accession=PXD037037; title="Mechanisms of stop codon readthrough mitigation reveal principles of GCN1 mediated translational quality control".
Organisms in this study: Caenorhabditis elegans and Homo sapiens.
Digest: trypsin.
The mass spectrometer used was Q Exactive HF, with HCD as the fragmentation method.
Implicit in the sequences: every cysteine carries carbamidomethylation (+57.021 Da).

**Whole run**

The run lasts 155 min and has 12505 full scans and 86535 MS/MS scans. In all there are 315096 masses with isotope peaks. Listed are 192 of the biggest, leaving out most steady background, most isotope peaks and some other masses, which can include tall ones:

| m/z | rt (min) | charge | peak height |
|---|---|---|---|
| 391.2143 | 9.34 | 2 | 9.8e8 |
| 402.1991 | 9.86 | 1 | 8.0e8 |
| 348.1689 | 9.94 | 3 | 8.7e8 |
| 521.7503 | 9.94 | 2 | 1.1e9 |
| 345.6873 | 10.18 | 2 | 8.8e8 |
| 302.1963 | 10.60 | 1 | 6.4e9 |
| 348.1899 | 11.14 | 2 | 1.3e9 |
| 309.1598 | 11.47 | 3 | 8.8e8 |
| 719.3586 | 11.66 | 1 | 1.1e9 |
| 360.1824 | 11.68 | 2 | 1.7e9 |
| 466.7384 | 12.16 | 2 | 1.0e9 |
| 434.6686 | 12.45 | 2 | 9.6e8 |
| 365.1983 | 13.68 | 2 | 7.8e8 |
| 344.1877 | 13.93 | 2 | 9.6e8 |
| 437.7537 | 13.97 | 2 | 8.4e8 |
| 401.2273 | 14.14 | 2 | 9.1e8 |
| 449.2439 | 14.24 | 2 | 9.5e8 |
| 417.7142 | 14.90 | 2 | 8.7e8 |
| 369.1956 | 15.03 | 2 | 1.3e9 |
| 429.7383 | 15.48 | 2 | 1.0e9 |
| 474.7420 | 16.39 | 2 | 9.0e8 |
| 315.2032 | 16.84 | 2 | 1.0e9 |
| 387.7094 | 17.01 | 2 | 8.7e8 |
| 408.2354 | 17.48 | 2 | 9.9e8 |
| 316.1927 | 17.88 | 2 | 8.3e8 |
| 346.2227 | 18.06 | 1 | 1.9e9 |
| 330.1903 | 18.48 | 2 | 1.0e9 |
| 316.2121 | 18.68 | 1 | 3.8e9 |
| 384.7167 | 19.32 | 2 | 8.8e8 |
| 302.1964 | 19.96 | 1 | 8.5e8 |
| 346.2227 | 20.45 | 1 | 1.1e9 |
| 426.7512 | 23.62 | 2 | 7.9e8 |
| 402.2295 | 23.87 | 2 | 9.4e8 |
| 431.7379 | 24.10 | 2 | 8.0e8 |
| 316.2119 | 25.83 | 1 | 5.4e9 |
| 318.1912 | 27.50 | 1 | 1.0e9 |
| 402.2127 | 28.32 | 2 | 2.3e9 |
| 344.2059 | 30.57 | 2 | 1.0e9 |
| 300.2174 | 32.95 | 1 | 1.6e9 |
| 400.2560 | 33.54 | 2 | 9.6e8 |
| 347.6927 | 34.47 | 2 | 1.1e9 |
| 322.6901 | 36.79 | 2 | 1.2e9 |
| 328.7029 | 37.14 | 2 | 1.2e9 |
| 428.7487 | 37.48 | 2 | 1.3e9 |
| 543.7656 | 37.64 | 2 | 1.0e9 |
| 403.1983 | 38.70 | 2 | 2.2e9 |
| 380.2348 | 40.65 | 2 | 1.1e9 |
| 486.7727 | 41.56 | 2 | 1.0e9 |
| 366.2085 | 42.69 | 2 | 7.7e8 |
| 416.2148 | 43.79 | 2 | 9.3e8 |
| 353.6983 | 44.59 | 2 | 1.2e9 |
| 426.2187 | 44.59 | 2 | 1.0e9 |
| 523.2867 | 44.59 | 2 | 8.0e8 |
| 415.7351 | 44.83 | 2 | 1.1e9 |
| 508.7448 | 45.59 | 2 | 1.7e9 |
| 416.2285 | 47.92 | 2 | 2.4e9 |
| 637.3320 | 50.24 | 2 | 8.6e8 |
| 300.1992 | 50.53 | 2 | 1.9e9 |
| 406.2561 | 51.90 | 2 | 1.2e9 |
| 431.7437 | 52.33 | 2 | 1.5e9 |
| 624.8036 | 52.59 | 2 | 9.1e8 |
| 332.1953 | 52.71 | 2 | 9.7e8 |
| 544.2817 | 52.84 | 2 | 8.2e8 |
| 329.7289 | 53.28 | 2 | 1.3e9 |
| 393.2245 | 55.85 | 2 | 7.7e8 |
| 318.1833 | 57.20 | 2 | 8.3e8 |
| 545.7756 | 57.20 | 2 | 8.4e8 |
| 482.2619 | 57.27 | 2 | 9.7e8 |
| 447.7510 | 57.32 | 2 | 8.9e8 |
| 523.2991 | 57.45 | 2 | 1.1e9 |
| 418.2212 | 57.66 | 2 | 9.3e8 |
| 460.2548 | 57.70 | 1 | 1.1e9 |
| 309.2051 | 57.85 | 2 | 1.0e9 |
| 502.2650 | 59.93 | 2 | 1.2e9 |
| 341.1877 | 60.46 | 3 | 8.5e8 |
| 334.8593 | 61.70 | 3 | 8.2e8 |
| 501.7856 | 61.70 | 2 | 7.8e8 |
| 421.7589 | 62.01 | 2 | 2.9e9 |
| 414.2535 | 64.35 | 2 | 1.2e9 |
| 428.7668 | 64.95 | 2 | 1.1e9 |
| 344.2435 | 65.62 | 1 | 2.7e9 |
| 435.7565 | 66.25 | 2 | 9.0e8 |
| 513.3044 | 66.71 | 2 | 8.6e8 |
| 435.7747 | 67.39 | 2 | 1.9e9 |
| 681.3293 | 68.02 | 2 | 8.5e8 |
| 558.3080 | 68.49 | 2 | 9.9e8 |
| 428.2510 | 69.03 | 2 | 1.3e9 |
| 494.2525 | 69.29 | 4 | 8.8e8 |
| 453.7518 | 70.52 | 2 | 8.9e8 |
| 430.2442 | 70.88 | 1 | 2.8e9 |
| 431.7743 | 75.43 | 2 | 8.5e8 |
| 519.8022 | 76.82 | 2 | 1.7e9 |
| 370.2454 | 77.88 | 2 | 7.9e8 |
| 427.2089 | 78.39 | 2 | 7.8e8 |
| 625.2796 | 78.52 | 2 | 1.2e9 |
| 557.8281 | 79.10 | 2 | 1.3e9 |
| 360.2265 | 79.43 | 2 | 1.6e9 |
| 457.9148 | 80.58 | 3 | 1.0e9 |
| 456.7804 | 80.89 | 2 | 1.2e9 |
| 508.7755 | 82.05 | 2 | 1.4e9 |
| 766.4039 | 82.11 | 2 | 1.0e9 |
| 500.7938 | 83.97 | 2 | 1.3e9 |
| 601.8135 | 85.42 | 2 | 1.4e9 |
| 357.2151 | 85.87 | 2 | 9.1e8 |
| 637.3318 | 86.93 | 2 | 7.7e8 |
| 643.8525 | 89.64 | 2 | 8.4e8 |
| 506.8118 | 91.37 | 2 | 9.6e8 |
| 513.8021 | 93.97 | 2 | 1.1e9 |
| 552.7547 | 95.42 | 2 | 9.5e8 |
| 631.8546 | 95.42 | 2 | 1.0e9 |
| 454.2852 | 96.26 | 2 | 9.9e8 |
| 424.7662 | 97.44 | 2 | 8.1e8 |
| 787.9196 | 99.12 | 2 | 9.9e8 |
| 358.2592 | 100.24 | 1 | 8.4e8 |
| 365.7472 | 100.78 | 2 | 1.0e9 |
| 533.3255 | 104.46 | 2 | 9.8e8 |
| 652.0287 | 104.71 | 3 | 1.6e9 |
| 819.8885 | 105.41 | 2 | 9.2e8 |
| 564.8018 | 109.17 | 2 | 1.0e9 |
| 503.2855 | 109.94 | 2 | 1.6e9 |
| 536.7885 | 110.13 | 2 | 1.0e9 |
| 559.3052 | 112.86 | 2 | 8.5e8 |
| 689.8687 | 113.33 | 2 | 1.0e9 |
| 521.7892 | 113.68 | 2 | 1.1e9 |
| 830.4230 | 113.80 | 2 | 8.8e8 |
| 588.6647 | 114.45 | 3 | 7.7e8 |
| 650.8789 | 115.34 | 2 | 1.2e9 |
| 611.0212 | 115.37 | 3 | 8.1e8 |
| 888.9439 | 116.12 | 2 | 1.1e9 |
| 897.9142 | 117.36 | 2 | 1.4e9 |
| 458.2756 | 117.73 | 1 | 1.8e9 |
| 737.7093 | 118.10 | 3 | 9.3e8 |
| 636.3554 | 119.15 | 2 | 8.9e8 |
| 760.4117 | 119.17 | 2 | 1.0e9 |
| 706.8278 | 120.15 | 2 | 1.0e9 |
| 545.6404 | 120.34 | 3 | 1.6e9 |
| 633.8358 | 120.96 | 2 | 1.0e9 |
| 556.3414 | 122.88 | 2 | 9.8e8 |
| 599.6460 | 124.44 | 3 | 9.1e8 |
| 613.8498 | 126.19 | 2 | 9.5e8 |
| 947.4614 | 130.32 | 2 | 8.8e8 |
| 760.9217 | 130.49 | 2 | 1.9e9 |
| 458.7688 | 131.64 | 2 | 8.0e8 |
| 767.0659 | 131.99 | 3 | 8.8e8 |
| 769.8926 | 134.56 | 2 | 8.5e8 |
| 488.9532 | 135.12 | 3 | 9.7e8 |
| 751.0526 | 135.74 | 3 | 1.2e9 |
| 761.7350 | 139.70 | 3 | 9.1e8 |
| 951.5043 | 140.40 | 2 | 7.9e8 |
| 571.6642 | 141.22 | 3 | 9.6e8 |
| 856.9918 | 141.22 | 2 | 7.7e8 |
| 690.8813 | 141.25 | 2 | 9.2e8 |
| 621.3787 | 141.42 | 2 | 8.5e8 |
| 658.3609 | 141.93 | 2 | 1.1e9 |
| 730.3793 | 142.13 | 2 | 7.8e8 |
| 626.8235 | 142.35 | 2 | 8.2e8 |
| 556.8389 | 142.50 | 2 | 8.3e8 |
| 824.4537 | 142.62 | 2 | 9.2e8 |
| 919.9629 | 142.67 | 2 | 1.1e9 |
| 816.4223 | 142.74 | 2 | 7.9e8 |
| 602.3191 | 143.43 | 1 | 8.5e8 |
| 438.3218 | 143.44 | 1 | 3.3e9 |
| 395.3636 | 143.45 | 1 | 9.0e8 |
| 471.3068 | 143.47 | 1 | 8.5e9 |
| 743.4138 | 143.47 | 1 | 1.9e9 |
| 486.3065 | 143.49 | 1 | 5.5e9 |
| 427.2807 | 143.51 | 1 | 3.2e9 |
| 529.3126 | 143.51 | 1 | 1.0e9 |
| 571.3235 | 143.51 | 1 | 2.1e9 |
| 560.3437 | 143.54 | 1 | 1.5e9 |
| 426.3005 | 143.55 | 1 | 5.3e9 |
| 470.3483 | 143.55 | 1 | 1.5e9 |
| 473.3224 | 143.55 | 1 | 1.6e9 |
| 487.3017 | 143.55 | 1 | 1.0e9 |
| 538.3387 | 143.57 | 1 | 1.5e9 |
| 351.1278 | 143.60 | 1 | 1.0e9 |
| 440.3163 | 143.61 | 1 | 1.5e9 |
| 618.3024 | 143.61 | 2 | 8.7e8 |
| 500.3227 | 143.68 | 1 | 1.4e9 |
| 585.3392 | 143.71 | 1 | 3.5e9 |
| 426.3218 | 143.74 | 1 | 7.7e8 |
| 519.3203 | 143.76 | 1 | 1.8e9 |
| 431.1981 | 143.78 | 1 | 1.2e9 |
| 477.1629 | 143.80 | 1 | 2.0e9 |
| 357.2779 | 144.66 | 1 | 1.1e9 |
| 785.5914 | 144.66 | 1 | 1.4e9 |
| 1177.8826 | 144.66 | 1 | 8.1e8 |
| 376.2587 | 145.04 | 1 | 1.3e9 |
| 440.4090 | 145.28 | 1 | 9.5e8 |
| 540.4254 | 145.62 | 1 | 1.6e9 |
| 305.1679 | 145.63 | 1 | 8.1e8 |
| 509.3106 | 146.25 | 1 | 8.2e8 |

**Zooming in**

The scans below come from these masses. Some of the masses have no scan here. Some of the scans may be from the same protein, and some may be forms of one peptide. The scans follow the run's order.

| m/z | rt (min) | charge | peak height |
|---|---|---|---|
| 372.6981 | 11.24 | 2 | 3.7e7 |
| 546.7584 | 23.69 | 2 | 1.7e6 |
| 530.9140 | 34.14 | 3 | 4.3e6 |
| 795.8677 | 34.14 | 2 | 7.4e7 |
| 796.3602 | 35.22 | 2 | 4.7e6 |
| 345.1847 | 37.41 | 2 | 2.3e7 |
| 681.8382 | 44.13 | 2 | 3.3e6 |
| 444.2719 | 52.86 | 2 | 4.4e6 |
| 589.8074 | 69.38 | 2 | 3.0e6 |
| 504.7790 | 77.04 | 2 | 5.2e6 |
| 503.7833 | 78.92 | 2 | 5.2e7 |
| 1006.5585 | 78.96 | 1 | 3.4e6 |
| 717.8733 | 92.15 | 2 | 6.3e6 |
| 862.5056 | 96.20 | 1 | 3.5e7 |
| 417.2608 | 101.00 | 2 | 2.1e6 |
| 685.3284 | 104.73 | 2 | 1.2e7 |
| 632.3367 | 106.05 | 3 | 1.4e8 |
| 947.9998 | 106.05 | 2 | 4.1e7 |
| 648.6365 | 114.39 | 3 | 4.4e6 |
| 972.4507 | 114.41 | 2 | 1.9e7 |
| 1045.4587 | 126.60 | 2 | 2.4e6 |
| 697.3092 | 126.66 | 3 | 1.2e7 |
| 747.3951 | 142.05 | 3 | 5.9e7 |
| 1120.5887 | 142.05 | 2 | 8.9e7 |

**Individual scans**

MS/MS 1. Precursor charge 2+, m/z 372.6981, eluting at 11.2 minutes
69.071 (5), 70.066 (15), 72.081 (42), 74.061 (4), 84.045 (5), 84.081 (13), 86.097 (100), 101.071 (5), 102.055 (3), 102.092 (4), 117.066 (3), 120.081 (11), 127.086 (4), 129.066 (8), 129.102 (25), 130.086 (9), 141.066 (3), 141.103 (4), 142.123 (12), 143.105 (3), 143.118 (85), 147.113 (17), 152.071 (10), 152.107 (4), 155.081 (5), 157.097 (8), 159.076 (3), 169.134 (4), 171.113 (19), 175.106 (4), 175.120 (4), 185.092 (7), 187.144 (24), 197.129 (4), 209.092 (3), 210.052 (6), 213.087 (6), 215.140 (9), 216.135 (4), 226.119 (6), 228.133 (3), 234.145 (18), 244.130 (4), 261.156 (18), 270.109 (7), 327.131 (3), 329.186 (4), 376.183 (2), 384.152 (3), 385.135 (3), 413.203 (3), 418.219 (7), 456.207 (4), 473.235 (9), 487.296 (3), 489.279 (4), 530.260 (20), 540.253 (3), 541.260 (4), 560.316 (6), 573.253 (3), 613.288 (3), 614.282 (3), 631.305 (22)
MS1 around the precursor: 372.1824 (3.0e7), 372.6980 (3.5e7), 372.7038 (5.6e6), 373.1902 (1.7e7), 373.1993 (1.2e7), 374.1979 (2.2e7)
Ion assignments:
147.113,y1 +K
261.156,y2 +N
376.183,y3 +D
473.235,y4 +P
530.260,y5 +G
631.305,y6 +T
215.140,b2 +IT
129.102,y1-H2O
130.086,y1-NH3
244.130,y2-NH3
456.207,y4-NH3
613.288,y6-H2O
614.282,y6-NH3
197.129,b2-H2O
187.144,a2
270.109,internal GPD
327.131,internal PDN
384.152,internal GPDN
70.066,imm P
74.061,imm T
84.081,imm K-NH3
86.097,imm L/I
Peptide candidates: {"ITGPDNK": "99%"}
Source protein: Suppressor/enhancer of lin-12 protein 9 (sel-9, O17528) (or a close relative)

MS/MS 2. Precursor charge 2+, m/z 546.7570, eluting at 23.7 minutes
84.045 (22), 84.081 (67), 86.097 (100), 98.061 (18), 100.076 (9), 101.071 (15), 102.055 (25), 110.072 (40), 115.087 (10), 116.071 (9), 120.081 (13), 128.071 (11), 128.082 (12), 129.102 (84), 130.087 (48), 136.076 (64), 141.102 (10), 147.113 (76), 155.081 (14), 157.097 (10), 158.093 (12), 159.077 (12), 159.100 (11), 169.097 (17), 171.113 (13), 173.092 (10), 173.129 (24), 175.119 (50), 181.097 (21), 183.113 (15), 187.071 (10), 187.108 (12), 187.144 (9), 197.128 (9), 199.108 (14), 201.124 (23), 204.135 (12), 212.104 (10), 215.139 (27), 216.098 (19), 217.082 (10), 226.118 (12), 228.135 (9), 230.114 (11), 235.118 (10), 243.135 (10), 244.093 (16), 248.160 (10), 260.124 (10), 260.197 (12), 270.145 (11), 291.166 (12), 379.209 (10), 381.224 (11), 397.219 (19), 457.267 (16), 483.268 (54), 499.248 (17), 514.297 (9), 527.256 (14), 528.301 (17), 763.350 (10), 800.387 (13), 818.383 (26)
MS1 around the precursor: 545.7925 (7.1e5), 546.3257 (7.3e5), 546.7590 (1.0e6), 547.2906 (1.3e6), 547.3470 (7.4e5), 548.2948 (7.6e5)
Ion assignments:
147.113,y1 +K
291.166,y3 +GS
763.350,y7
201.124,b2 +VT
129.102,y1-H2O
130.087,y1-NH3
183.113,b2-H2O
173.129,a2
84.045,imm E-H2O
84.081,imm K-NH3
86.097,imm L/I
102.055,imm E
Peptide candidates: {"VTELEDDGSK": "90%"}
Source protein: Chromo domain-containing protein (cec-8, Q95XW8)

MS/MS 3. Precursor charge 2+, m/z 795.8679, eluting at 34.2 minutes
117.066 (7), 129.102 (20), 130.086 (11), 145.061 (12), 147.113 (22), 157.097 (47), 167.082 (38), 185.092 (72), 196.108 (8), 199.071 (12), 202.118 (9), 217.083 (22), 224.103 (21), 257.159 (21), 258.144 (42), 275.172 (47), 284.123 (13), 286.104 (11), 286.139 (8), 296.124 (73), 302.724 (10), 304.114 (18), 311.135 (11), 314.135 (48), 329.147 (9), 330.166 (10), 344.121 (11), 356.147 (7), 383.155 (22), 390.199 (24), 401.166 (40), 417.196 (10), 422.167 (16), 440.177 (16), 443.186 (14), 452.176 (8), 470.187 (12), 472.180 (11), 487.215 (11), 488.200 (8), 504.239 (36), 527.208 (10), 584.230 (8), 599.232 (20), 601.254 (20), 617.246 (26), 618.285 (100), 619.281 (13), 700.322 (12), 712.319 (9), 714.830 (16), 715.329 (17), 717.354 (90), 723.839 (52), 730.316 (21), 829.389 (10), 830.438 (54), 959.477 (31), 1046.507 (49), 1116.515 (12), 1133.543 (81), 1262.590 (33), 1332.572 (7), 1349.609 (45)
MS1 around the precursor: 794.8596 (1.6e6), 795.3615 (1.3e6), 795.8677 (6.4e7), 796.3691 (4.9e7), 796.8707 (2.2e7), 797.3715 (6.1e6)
Ion assignments:
147.113,y1 +K
275.172,y2 +Q
390.199,y3 +D
504.239,y4 +N
618.285,y5 +N
717.354,y6 +V
830.438,y7 +I
959.477,y8 +E
1046.507,y9 +S
1133.543,y10 +S
1262.590,y11 +E
1349.609,y12 +S
723.839,y13++ +P
145.061,b2 +GS
329.147,b4 +PS
129.102,y1-H2O
130.086,y1-NH3
257.159,y2-H2O
258.144,y2-NH3
487.215,y4-NH3
601.254,y5-NH3
700.322,y6-NH3
1116.515,y10-NH3
714.830,y13-H2O++
715.329,y13-NH3++
224.103,b3-H2O
311.135,b4-H2O
440.177,b5-H2O
527.208,b6-H2O
117.066,a2
157.097,internal SP-CO
167.082,internal SP-H2O
185.092,internal SP
199.071,internal SE-H2O
217.083,internal SE
286.104,internal SES-H2O
296.124,internal PSE-H2O
304.114,internal SES
314.135,internal PSE
330.166,internal SEI
344.121,internal NND
401.166,internal SPSE
417.196,internal SSEI
443.186,internal VNND
472.180,internal NNDQ
488.200,internal PSESS
617.246,internal PSESSE
Peptide candidates: {"GSPSESSEIVNNDQK": "99%"}
Source protein: Heat shock protein Hsp-16.1/Hsp-16.11 (hsp-16.1, P34696)

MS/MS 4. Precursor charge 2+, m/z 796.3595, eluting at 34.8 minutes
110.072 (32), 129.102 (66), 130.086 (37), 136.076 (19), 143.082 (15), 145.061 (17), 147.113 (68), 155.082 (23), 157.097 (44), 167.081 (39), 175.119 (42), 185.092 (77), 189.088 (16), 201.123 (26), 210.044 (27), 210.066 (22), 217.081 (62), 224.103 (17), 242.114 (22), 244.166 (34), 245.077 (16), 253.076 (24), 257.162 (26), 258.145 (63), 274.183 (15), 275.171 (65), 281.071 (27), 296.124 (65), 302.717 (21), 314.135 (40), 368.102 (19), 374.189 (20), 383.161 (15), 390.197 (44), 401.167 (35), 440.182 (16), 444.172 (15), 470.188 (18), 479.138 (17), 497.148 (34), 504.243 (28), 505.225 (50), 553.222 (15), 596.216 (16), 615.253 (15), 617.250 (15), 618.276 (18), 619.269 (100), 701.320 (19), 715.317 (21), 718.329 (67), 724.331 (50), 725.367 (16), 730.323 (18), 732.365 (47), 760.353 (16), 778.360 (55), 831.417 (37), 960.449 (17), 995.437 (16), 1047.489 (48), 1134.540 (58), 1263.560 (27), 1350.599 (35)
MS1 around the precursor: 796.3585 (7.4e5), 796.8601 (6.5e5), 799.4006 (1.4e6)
Compared with scan 3, the neutral mass is about 0.98 Da heavier. Recurring here: scan 3's b2, y1, y2 and y3. Shifted by that mass: that scan's y4 to 505.225, y5 to 619.269, y6 to 718.329, y7 to 831.417, y8 to 960.449.
Ion assignments:
147.113,y1 +K
275.171,y2 +Q
390.197,y3 +D
505.225,y4 +N(deam)
619.269,y5 +N
718.329,y6 +V
831.417,y7 +I
960.449,y8 +E
1047.489,y9 +S
1134.540,y10 +S
1263.560,y11 +E
1350.599,y12 +S
724.331,y13++ +P
145.061,b2 +GS
242.114,b3 +P
129.102,y1-H2O
130.086,y1-NH3
257.162,y2-H2O
258.145,y2-NH3
701.320,y6-NH3
715.317,y13-H2O++
224.103,b3-H2O
440.182,b5-H2O
157.097,internal SP-CO
167.081,internal SP-H2O
185.092,internal SP
189.088,internal SE-CO
217.081,internal SE
296.124,internal PSE-H2O
314.135,internal PSE
401.167,internal SPSE
444.172,internal VNN(deam)D
Peptide candidates: {"GSPSESSEIVNN(deam)DQK": "80%", "GSPSESSEIVN(deam)NDQK": "15%"}
Localization is not certain.
Source protein: Heat shock protein Hsp-16.1/Hsp-16.11 (hsp-16.1, P34696)

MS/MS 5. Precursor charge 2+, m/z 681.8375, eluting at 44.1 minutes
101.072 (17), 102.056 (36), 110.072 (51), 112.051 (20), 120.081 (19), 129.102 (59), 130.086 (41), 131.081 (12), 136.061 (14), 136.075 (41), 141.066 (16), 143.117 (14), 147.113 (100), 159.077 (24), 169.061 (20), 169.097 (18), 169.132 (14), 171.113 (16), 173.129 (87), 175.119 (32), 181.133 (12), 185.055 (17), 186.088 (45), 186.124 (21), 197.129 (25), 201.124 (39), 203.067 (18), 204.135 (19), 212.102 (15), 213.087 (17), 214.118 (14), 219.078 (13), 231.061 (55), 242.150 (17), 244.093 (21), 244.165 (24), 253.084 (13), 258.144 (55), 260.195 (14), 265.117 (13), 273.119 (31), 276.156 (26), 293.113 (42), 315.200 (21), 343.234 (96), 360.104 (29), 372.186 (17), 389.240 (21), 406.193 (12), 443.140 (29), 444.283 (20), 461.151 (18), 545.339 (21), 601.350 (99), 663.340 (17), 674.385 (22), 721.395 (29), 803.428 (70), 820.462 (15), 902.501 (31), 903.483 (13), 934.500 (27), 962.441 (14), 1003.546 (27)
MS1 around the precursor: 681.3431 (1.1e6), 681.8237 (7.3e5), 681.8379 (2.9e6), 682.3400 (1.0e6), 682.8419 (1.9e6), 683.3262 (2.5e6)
Ion assignments:
147.113,y1 +K
343.234,y3 +PV
444.283,y4 +T
721.395,y6 +NY
820.462,y7 +V
934.500,y8 +N
186.088,b2 +AN
129.102,y1-H2O
130.086,y1-NH3
803.428,y7-NH3
169.061,b2-NH3
102.056,imm E
136.075,imm Y
Peptide candidates: {"ANNENVNYTPVK": "99%"}
Source protein: Chromo domain-containing protein (cec-8, Q95XW8)

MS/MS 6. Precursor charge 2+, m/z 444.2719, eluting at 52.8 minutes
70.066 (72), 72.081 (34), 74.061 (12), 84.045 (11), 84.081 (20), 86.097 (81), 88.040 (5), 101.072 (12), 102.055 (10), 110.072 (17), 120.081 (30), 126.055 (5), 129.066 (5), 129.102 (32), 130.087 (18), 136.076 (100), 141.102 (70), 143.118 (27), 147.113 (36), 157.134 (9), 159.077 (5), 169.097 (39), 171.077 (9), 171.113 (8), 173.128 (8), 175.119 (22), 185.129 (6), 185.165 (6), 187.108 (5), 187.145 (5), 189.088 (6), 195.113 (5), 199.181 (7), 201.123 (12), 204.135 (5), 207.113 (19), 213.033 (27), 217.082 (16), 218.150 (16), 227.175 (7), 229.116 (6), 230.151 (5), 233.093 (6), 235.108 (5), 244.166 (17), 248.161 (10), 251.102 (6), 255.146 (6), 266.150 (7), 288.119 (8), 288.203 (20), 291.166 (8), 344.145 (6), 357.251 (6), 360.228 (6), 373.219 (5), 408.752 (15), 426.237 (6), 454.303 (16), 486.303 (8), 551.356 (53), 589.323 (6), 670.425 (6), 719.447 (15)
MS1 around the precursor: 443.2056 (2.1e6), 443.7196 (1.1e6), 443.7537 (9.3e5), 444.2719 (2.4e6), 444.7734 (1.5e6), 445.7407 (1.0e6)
Ion assignments:
147.113,y1 +K
357.251,y3 +PL
454.303,y4 +P
551.356,y5 +P
719.447,y7 +PA
360.228,y7++
408.752,y8++ +P
169.097,b2 +AP
266.150,b3 +P
129.102,y1-H2O
130.087,y1-NH3
141.102,a2
70.066,imm P
84.081,imm K-NH3
86.097,imm L/I
Peptide candidates: {"APPAPPPLK": "99%"}
Source protein: Uncharacterized protein (C08F8.9, Q7YX96)

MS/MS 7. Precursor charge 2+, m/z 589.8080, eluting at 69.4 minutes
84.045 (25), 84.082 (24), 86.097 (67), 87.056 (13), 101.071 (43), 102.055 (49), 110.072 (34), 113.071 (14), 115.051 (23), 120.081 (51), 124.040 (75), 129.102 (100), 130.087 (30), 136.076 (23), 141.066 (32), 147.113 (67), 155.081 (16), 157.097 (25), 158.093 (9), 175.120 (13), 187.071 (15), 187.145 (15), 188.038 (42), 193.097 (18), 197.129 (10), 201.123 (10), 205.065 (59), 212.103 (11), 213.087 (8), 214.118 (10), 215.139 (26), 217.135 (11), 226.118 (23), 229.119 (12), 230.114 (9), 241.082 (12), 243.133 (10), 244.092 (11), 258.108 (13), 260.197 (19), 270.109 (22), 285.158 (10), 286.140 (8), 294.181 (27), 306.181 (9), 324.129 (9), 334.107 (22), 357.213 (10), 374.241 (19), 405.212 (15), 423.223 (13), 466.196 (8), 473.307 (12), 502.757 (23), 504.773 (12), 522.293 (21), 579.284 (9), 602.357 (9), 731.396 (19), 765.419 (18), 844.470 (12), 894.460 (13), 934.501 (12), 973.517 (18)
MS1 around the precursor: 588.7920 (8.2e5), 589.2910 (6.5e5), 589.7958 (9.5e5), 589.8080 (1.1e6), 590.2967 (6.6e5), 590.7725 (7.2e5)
Ion assignments:
147.113,y1 +K
294.181,y2 +F
423.223,y3 +E
522.293,y4 +V
765.419,y7 +GSV
894.460,y8 +E
157.097,b2 +GV
285.158,b3 +Q
130.087,y1-NH3
405.212,y3-H2O
502.757,y9-H2O++
129.102,a2
84.045,imm E-H2O
84.082,imm K-NH3
101.071,imm Q
102.055,imm E
120.081,imm F
Peptide candidates: {"GVQEGSVVEFK": "99%"}
Source protein: Protein cbp-1 (cbp-1, P34545)
Further peaks fit a co-eluting peptide: GM(ox)ELEEVNLK, 2+, precursor 589.29. Ions: b2 205.065, y2 260.197, b3 334.107, y3 374.241, y4 473.307, y6 731.396, y8 973.517

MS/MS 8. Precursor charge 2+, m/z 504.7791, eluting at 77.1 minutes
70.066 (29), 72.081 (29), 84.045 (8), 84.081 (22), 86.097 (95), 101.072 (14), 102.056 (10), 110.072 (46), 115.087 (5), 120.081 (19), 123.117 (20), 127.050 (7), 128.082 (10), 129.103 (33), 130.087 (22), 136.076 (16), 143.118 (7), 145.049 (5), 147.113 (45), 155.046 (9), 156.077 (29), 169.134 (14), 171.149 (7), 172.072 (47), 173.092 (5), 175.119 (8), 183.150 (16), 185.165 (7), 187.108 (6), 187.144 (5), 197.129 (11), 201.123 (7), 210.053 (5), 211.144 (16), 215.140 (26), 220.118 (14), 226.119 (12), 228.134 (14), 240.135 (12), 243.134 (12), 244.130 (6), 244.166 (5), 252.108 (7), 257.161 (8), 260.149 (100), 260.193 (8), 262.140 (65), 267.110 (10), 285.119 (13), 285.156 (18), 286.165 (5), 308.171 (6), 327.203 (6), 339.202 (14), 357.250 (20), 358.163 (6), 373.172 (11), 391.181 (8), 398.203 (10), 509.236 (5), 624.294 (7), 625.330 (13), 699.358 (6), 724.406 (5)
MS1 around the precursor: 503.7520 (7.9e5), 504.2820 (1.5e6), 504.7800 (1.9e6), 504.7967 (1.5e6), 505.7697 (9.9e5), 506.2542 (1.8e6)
Ion assignments:
156.077,y1 +H
285.119,y2 +E
398.203,y3 +I
625.330,y5 +VQ
724.406,y6 +V
172.072,b2 +GN
285.156,b3 +L
267.110,y2-H2O
509.236,y4-NH3
155.046,b2-NH3
257.161,a3
327.203,internal NLV
72.081,imm V
84.045,imm E-H2O
86.097,imm L/I
101.072,imm Q
102.056,imm E
110.072,imm H
Peptide candidates: {"GNLVVQIEH": "99%"}
Source protein: 15-oxoprostaglandin 13-reductase (CELE_F39B2.3, O45496)

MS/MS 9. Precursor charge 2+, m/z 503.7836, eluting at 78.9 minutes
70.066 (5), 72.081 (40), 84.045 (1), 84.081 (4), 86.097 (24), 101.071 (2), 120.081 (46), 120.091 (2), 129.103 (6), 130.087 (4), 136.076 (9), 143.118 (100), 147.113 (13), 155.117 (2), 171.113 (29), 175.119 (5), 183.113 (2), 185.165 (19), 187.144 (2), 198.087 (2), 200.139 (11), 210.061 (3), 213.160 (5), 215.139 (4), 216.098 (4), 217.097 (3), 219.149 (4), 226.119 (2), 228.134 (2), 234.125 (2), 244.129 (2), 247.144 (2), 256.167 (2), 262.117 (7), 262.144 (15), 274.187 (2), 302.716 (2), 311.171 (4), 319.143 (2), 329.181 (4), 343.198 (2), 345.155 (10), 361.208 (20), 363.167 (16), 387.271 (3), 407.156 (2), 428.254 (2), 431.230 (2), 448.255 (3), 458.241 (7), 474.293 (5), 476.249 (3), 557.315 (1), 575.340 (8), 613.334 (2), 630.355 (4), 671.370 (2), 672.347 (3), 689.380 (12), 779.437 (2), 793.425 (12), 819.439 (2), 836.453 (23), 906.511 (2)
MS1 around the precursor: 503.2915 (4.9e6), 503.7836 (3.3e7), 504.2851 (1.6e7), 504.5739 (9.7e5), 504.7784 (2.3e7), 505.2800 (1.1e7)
Ion assignments:
147.113,y1 +K
361.208,y3 +VD
474.293,y4 +I
575.340,y5 +T
689.380,y6 +N
836.453,y7 +F
171.113,b2 +AV
129.103,y1-H2O
130.087,y1-NH3
244.129,y2-H2O
343.198,y3-H2O
671.370,y6-H2O
143.118,a2
185.165,internal IV-CO
187.144,internal TI-CO
198.087,internal NT-H2O
213.160,internal IV
215.139,internal TI
216.098,internal NT
219.149,internal VF-CO
234.125,internal FN-CO
247.144,internal VF
262.117,internal FN
311.171,internal NTI-H2O
329.181,internal NTI
345.155,internal FNT-H2O
363.167,internal FNT
428.254,internal NTIV
476.249,internal FNTI
72.081,imm V
84.081,imm K-NH3
86.097,imm L/I
120.081,imm F
Peptide candidates: {"AVFNTIVDK": "99%"}
Source protein: T-complex protein 1 subunit zeta (cct-6, P46550)

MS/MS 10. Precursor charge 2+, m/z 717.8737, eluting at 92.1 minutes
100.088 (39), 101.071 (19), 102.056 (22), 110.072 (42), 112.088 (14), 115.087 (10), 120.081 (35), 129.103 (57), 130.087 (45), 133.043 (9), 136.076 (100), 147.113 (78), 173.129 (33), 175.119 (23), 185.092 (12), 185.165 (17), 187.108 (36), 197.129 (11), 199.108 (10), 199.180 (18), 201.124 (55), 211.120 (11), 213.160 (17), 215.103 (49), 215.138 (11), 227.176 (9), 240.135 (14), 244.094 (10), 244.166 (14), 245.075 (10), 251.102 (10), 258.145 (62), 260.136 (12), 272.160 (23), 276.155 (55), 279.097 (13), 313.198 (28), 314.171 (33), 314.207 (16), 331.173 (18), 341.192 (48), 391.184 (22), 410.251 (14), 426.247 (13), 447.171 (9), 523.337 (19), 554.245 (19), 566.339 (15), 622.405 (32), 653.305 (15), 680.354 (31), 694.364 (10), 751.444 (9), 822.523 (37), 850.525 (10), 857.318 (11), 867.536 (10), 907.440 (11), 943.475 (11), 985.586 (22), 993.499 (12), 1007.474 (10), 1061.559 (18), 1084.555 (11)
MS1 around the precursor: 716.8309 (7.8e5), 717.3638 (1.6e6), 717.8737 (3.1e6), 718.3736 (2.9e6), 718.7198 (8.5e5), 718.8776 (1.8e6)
Ion assignments: no assignments
Peptide candidates: none found

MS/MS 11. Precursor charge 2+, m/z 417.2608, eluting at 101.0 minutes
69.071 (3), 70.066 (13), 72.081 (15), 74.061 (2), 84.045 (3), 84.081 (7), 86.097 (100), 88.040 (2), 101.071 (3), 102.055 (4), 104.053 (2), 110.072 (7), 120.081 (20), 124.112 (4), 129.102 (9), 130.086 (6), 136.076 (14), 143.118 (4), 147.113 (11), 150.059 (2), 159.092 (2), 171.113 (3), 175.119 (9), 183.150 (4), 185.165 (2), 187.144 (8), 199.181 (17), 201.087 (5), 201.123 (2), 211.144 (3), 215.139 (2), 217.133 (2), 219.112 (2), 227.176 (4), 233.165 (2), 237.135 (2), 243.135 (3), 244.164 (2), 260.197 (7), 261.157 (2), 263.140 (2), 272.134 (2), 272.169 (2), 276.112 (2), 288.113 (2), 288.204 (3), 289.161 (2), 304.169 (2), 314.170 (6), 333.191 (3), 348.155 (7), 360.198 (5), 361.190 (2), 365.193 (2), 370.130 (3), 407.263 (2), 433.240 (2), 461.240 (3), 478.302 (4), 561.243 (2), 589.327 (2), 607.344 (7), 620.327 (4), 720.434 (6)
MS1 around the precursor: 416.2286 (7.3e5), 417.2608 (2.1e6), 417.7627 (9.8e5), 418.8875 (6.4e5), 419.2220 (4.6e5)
Ion assignments:
147.113,y1 +K
260.197,y2 +I
407.263,y3 +F
478.302,y4 +A
607.344,y5 +E
720.434,y6 +L
227.176,b2 +IL
129.102,y1-H2O
130.086,y1-NH3
199.181,a2
201.087,internal EA
215.139,internal LE-CO
219.112,internal AF
233.165,internal FI-CO
243.135,internal LE
261.157,internal FI
314.170,internal LEA
348.155,internal EAF
461.240,internal LEAF
84.045,imm E-H2O
84.081,imm K-NH3
86.097,imm L/I
102.055,imm E
120.081,imm F
Peptide candidates: {"ILEAFIK": "95%"}
Source protein: Serine/threonine-protein phosphatase 6 regulatory subunit (saps-1, B2D6K9)

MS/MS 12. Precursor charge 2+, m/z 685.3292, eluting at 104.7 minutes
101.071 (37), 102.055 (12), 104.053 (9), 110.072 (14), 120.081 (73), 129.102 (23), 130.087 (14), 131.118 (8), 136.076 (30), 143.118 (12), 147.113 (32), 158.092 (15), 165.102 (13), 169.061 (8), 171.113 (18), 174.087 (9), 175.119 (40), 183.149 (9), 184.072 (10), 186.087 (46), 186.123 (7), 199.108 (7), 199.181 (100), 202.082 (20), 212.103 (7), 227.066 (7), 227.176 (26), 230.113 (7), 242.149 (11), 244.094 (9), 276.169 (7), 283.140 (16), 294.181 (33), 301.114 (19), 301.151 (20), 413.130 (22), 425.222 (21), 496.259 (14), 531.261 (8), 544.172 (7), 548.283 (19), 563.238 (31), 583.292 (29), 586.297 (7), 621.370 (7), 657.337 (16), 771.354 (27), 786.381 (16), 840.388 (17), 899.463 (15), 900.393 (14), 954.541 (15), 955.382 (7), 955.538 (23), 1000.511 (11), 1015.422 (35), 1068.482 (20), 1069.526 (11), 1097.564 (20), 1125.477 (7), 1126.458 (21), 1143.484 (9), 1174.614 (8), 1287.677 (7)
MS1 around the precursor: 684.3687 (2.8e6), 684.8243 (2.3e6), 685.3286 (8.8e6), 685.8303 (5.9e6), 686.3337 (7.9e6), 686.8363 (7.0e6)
Ion assignments:
175.119,y1 +R
548.283,y4 +PFE
840.388,y6 +YE
202.082,b2 +NS
301.151,b3 +V
158.092,y1-NH3
531.261,y4-NH3
184.072,b2-H2O
283.140,b3-H2O
174.087,a2
102.055,imm E
120.081,imm F
136.076,imm Y
Peptide candidates: {"NSVIDYEPFER selected as M+1": "99%"}
Source protein: Protein cbp-1 (cbp-1, P34545)

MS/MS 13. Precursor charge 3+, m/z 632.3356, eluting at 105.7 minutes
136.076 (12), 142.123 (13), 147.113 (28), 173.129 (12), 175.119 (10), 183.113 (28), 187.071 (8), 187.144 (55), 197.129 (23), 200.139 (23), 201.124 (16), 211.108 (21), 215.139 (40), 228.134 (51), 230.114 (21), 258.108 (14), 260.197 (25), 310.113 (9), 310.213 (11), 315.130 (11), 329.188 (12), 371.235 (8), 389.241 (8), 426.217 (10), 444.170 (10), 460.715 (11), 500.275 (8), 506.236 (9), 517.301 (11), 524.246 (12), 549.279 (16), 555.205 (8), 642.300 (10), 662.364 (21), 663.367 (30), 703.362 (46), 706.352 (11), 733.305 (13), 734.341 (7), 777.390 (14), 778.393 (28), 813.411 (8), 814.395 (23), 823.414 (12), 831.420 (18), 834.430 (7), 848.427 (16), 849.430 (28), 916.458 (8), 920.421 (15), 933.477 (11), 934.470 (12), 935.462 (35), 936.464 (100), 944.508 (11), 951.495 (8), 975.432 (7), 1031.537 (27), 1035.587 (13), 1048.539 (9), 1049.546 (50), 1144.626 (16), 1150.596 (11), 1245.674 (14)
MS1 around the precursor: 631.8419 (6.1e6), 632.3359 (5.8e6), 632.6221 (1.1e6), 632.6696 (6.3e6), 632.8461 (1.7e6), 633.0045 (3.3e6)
Ion assignments:
147.113,y1 +K
260.197,y2 +L
389.241,y3 +E
517.301,y4 +Q
703.362,y6 +GE
831.420,y7 +Q
944.508,y8 +I
1031.537,y9 +S
1144.626,y10 +L
1245.674,y11 +T
834.430,y15++
228.134,b2 +IN
951.495,b9
371.235,y3-H2O
500.275,y4-NH3
813.411,y7-H2O
814.395,y7-NH3
211.108,b2-NH3
734.341,b7-NH3
933.477,b9-H2O
934.470,b9-NH3
200.139,a2
310.113,internal DGH
315.130,internal QGE
444.170,internal GEQE
Peptide candidates: {"INLDGHTLSIQGEQELK": "99%"}
Source protein: Heat shock protein Hsp-16.1/Hsp-16.11 (hsp-16.1, P34696)
Further peaks fit a co-eluting peptide: LTISADLGYGPR, 2+, precursor 631.84. Ions: y1 175.119, b2 215.139, y5 549.279, y6 662.364, y7 777.390, y8 848.427, y9 935.462, y10 1048.539

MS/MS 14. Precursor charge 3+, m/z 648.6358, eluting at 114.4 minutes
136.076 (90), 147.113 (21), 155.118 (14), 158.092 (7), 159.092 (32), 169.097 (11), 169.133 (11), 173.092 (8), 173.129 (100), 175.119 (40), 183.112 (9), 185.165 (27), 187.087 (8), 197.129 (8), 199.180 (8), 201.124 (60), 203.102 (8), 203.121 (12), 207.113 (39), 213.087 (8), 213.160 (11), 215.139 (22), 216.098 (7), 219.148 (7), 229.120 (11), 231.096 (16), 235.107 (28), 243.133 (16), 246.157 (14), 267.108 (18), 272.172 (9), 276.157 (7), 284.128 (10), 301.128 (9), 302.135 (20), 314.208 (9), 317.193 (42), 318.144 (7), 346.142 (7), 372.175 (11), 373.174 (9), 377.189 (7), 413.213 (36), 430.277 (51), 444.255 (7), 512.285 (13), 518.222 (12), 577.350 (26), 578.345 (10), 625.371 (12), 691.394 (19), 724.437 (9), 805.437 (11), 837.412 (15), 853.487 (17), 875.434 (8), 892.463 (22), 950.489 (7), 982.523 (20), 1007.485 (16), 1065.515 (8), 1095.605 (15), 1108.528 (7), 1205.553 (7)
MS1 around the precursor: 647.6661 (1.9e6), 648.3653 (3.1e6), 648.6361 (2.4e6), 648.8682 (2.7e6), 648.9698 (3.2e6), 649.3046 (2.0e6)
Ion assignments:
175.119,y1 +R
246.157,y2 +A
317.193,y3 +A
430.277,y4 +L
577.350,y5 +F
691.394,y6 +N
805.437,y7 +N
892.463,y8 +S
1007.485,y9 +D
1108.528,y10 +T
235.107,b2 +YA
158.092,y1-NH3
875.434,y8-NH3
1205.553,y11-NH3
318.144,b3-H2O
518.222,b5-H2O
207.113,a2
173.092,internal AT
203.102,internal TE-CO
213.087,internal TE-H2O
216.098,internal NT
231.096,internal TE
301.128,internal WN
302.135,internal ATE
373.174,internal ATEA
136.076,imm Y
159.092,imm W
Peptide candidates: {"YATEAWNTDSNNFLAAR": "99%"}
Source protein: TPR_REGION domain-containing protein (rmd-2, Q8MQB5)
Further peaks fit a co-eluting peptide: SILEEVLVHEK, 2+, precursor 648.37. Ions: y1 147.113, b2 201.124, y2 276.157, b3 314.208, y3 413.213, y4 512.285, y6 724.437, y8 982.523, y9 1095.605

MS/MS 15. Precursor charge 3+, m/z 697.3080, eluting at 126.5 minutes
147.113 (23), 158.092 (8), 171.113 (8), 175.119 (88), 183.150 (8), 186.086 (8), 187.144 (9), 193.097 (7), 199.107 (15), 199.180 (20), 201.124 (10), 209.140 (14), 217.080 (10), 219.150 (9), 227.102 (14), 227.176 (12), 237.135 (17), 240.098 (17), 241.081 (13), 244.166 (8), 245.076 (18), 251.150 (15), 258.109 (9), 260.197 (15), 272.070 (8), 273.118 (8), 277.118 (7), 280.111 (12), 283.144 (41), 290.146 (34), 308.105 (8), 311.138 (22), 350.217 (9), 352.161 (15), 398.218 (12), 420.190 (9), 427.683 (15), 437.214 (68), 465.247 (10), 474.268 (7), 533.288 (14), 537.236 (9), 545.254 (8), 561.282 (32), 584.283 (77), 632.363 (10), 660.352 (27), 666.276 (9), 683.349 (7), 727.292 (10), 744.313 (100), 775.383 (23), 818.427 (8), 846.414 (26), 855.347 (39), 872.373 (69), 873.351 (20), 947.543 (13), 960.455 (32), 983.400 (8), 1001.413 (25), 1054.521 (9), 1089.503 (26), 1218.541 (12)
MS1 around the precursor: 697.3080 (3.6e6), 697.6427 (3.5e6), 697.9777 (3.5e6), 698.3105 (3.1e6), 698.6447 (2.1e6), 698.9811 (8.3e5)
Ion assignments:
175.119,y1 +R
290.146,y2 +D
437.214,y3 +F
584.283,y4 +F
744.313,y5 +C
872.373,y6 +Q
1001.413,y7 +E
311.138,b2 +YF
561.282,b4 +IH
660.352,b5 +V
775.383,b6 +D
846.414,b7 +A
960.455,b8 +N
1089.503,b9 +E
545.254,b9++
1218.541,b10 +E
158.092,y1-NH3
273.118,y2-NH3
420.190,y3-NH3
727.292,y5-NH3
855.347,y6-NH3
427.683,y6-H2O++
983.400,y7-H2O
283.144,a2
533.288,a4
186.086,internal AN
209.140,internal HV-CO
237.135,internal HV
240.098,internal EQ-H2O
251.150,internal IH
258.109,internal EQ
280.111,internal CF-CO
308.105,internal CF
350.217,internal IHV
352.161,internal HVD
398.218,internal FIH
465.247,internal IHVD
Peptide candidates: {"YFIHVDANEEQCFFDR": "99%"}
Source protein: Suppressor/enhancer of lin-12 protein 9 (sel-9, O17528)

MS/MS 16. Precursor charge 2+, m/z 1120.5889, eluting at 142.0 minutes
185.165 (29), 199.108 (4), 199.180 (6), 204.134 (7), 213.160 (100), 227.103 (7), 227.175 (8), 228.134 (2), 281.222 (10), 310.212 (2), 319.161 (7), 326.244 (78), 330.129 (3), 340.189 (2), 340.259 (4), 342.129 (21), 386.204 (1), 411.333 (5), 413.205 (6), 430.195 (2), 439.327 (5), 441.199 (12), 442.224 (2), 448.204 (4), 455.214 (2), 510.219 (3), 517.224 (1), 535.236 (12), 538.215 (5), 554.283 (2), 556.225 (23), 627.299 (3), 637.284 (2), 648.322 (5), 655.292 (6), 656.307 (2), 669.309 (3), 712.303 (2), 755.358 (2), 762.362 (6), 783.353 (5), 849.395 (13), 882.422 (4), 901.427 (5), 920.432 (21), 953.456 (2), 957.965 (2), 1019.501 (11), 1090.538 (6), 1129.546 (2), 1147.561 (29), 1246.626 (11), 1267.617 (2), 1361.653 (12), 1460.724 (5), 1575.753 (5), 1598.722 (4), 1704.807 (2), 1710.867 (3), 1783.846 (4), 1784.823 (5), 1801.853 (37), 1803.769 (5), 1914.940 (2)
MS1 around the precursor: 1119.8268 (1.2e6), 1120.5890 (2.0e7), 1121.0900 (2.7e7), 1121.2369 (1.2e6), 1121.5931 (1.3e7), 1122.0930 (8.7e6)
Ion assignments:
204.134,y2 +GK
319.161,y3 +D
448.204,y4 +E
535.236,y5 +S
648.322,y6 +L
762.362,y7 +N
849.395,y8 +S
920.432,y9 +A
1019.501,y10 +V
1090.538,y11 +A
1147.561,y12 +G
1246.626,y13 +V
1361.653,y14 +D
1460.724,y15 +V
1575.753,y16 +D
1704.807,y17 +E
1801.853,y18 +P
901.427,y18++
1914.940,y19 +L
957.965,y19++
213.160,b2 +VI
326.244,b3 +L
439.327,b4 +L
430.195,y4-H2O
517.224,y5-H2O
1129.546,y12-H2O
1783.846,y18-H2O
1784.823,y18-NH3
185.165,a2
411.333,a4
199.108,internal PE-CO
199.180,internal IL-CO
227.103,internal PE
227.175,internal IL
228.134,internal NL
330.129,internal DVD
340.189,internal LPE
340.259,internal ILL
342.129,internal PED
386.204,internal ASNL
441.199,internal PEDV
455.214,internal LPED
556.225,internal PEDVD
655.292,internal PEDVDV
Peptide candidates: {"VILLPEDVDVGAVASNLSEDGK": "99%"}
Source protein: Heat shock protein Hsp-16.1/Hsp-16.11 (hsp-16.1, P34696) (or a close relative)

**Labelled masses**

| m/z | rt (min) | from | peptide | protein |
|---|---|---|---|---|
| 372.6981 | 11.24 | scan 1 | ITGPDNK | sel-9 (or a close relative) |
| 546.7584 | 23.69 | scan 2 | VTELEDDGSK | cec-8 |
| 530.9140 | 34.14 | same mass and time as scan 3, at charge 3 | GSPSESSEIVNNDQK | hsp-16.1 |
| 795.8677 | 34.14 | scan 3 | GSPSESSEIVNNDQK | hsp-16.1 |
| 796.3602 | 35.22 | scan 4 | GSPSESSEIVNN(deam)DQK (site uncertain) | hsp-16.1 |
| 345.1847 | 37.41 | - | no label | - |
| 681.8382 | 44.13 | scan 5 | ANNENVNYTPVK | cec-8 |
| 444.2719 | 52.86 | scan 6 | APPAPPPLK | C08F8.9 |
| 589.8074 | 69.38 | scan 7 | GVQEGSVVEFK | cbp-1 |
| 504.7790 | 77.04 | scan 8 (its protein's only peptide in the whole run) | GNLVVQIEH | 15-oxoprostaglandin 13-reductase (O45496) (rests on one peptide) |
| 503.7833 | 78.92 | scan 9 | AVFNTIVDK | cct-6 |
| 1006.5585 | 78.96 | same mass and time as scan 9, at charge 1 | AVFNTIVDK | cct-6 |
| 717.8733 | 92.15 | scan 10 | no label | - |
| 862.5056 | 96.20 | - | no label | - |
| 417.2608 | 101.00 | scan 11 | ILEAFIK | saps-1 |
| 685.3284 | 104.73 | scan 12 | NSVIDYEPFER selected as M+1 | cbp-1 |
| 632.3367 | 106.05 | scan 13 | INLDGHTLSIQGEQELK | hsp-16.1 |
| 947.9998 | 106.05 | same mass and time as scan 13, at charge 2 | INLDGHTLSIQGEQELK | hsp-16.1 |
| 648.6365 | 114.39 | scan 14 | YATEAWNTDSNNFLAAR | rmd-2 |
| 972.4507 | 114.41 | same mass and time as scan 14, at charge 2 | YATEAWNTDSNNFLAAR | rmd-2 |
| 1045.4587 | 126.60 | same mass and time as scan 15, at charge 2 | YFIHVDANEEQCFFDR | sel-9 |
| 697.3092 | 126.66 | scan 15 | YFIHVDANEEQCFFDR | sel-9 |
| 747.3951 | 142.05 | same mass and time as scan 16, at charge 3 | VILLPEDVDVGAVASNLSEDGK | hsp-16.1 (or a close relative) |
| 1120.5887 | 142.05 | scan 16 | VILLPEDVDVGAVASNLSEDGK | hsp-16.1 (or a close relative) |

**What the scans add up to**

- Scans 1 and 15: 2 peptides of Suppressor/enhancer of lin-12 protein 9 (sel-9, O17528). These scans cover residues 19-34 and 59-65 of its 203 residues. 1 of the peptides could also come from a close relative.
- Scans 2 and 5: 2 peptides of Chromo domain-containing protein (cec-8, Q95XW8). These scans cover residues 39-50 and 103-112 of its 679 residues.
- Scans 3, 4, 13 and 16: 3 peptides of Heat shock protein Hsp-16.1/Hsp-16.11 (hsp-16.1, P34696). These scans cover residues 35-49, 66-82 and 95-116 of its 145 residues. 1 of the peptides could also come from a close relative.
- Scans 7 and 12: 2 peptides of Protein cbp-1 (cbp-1, P34545). These scans cover residues 1061-1071 and 1301-1311 of its 2017 residues.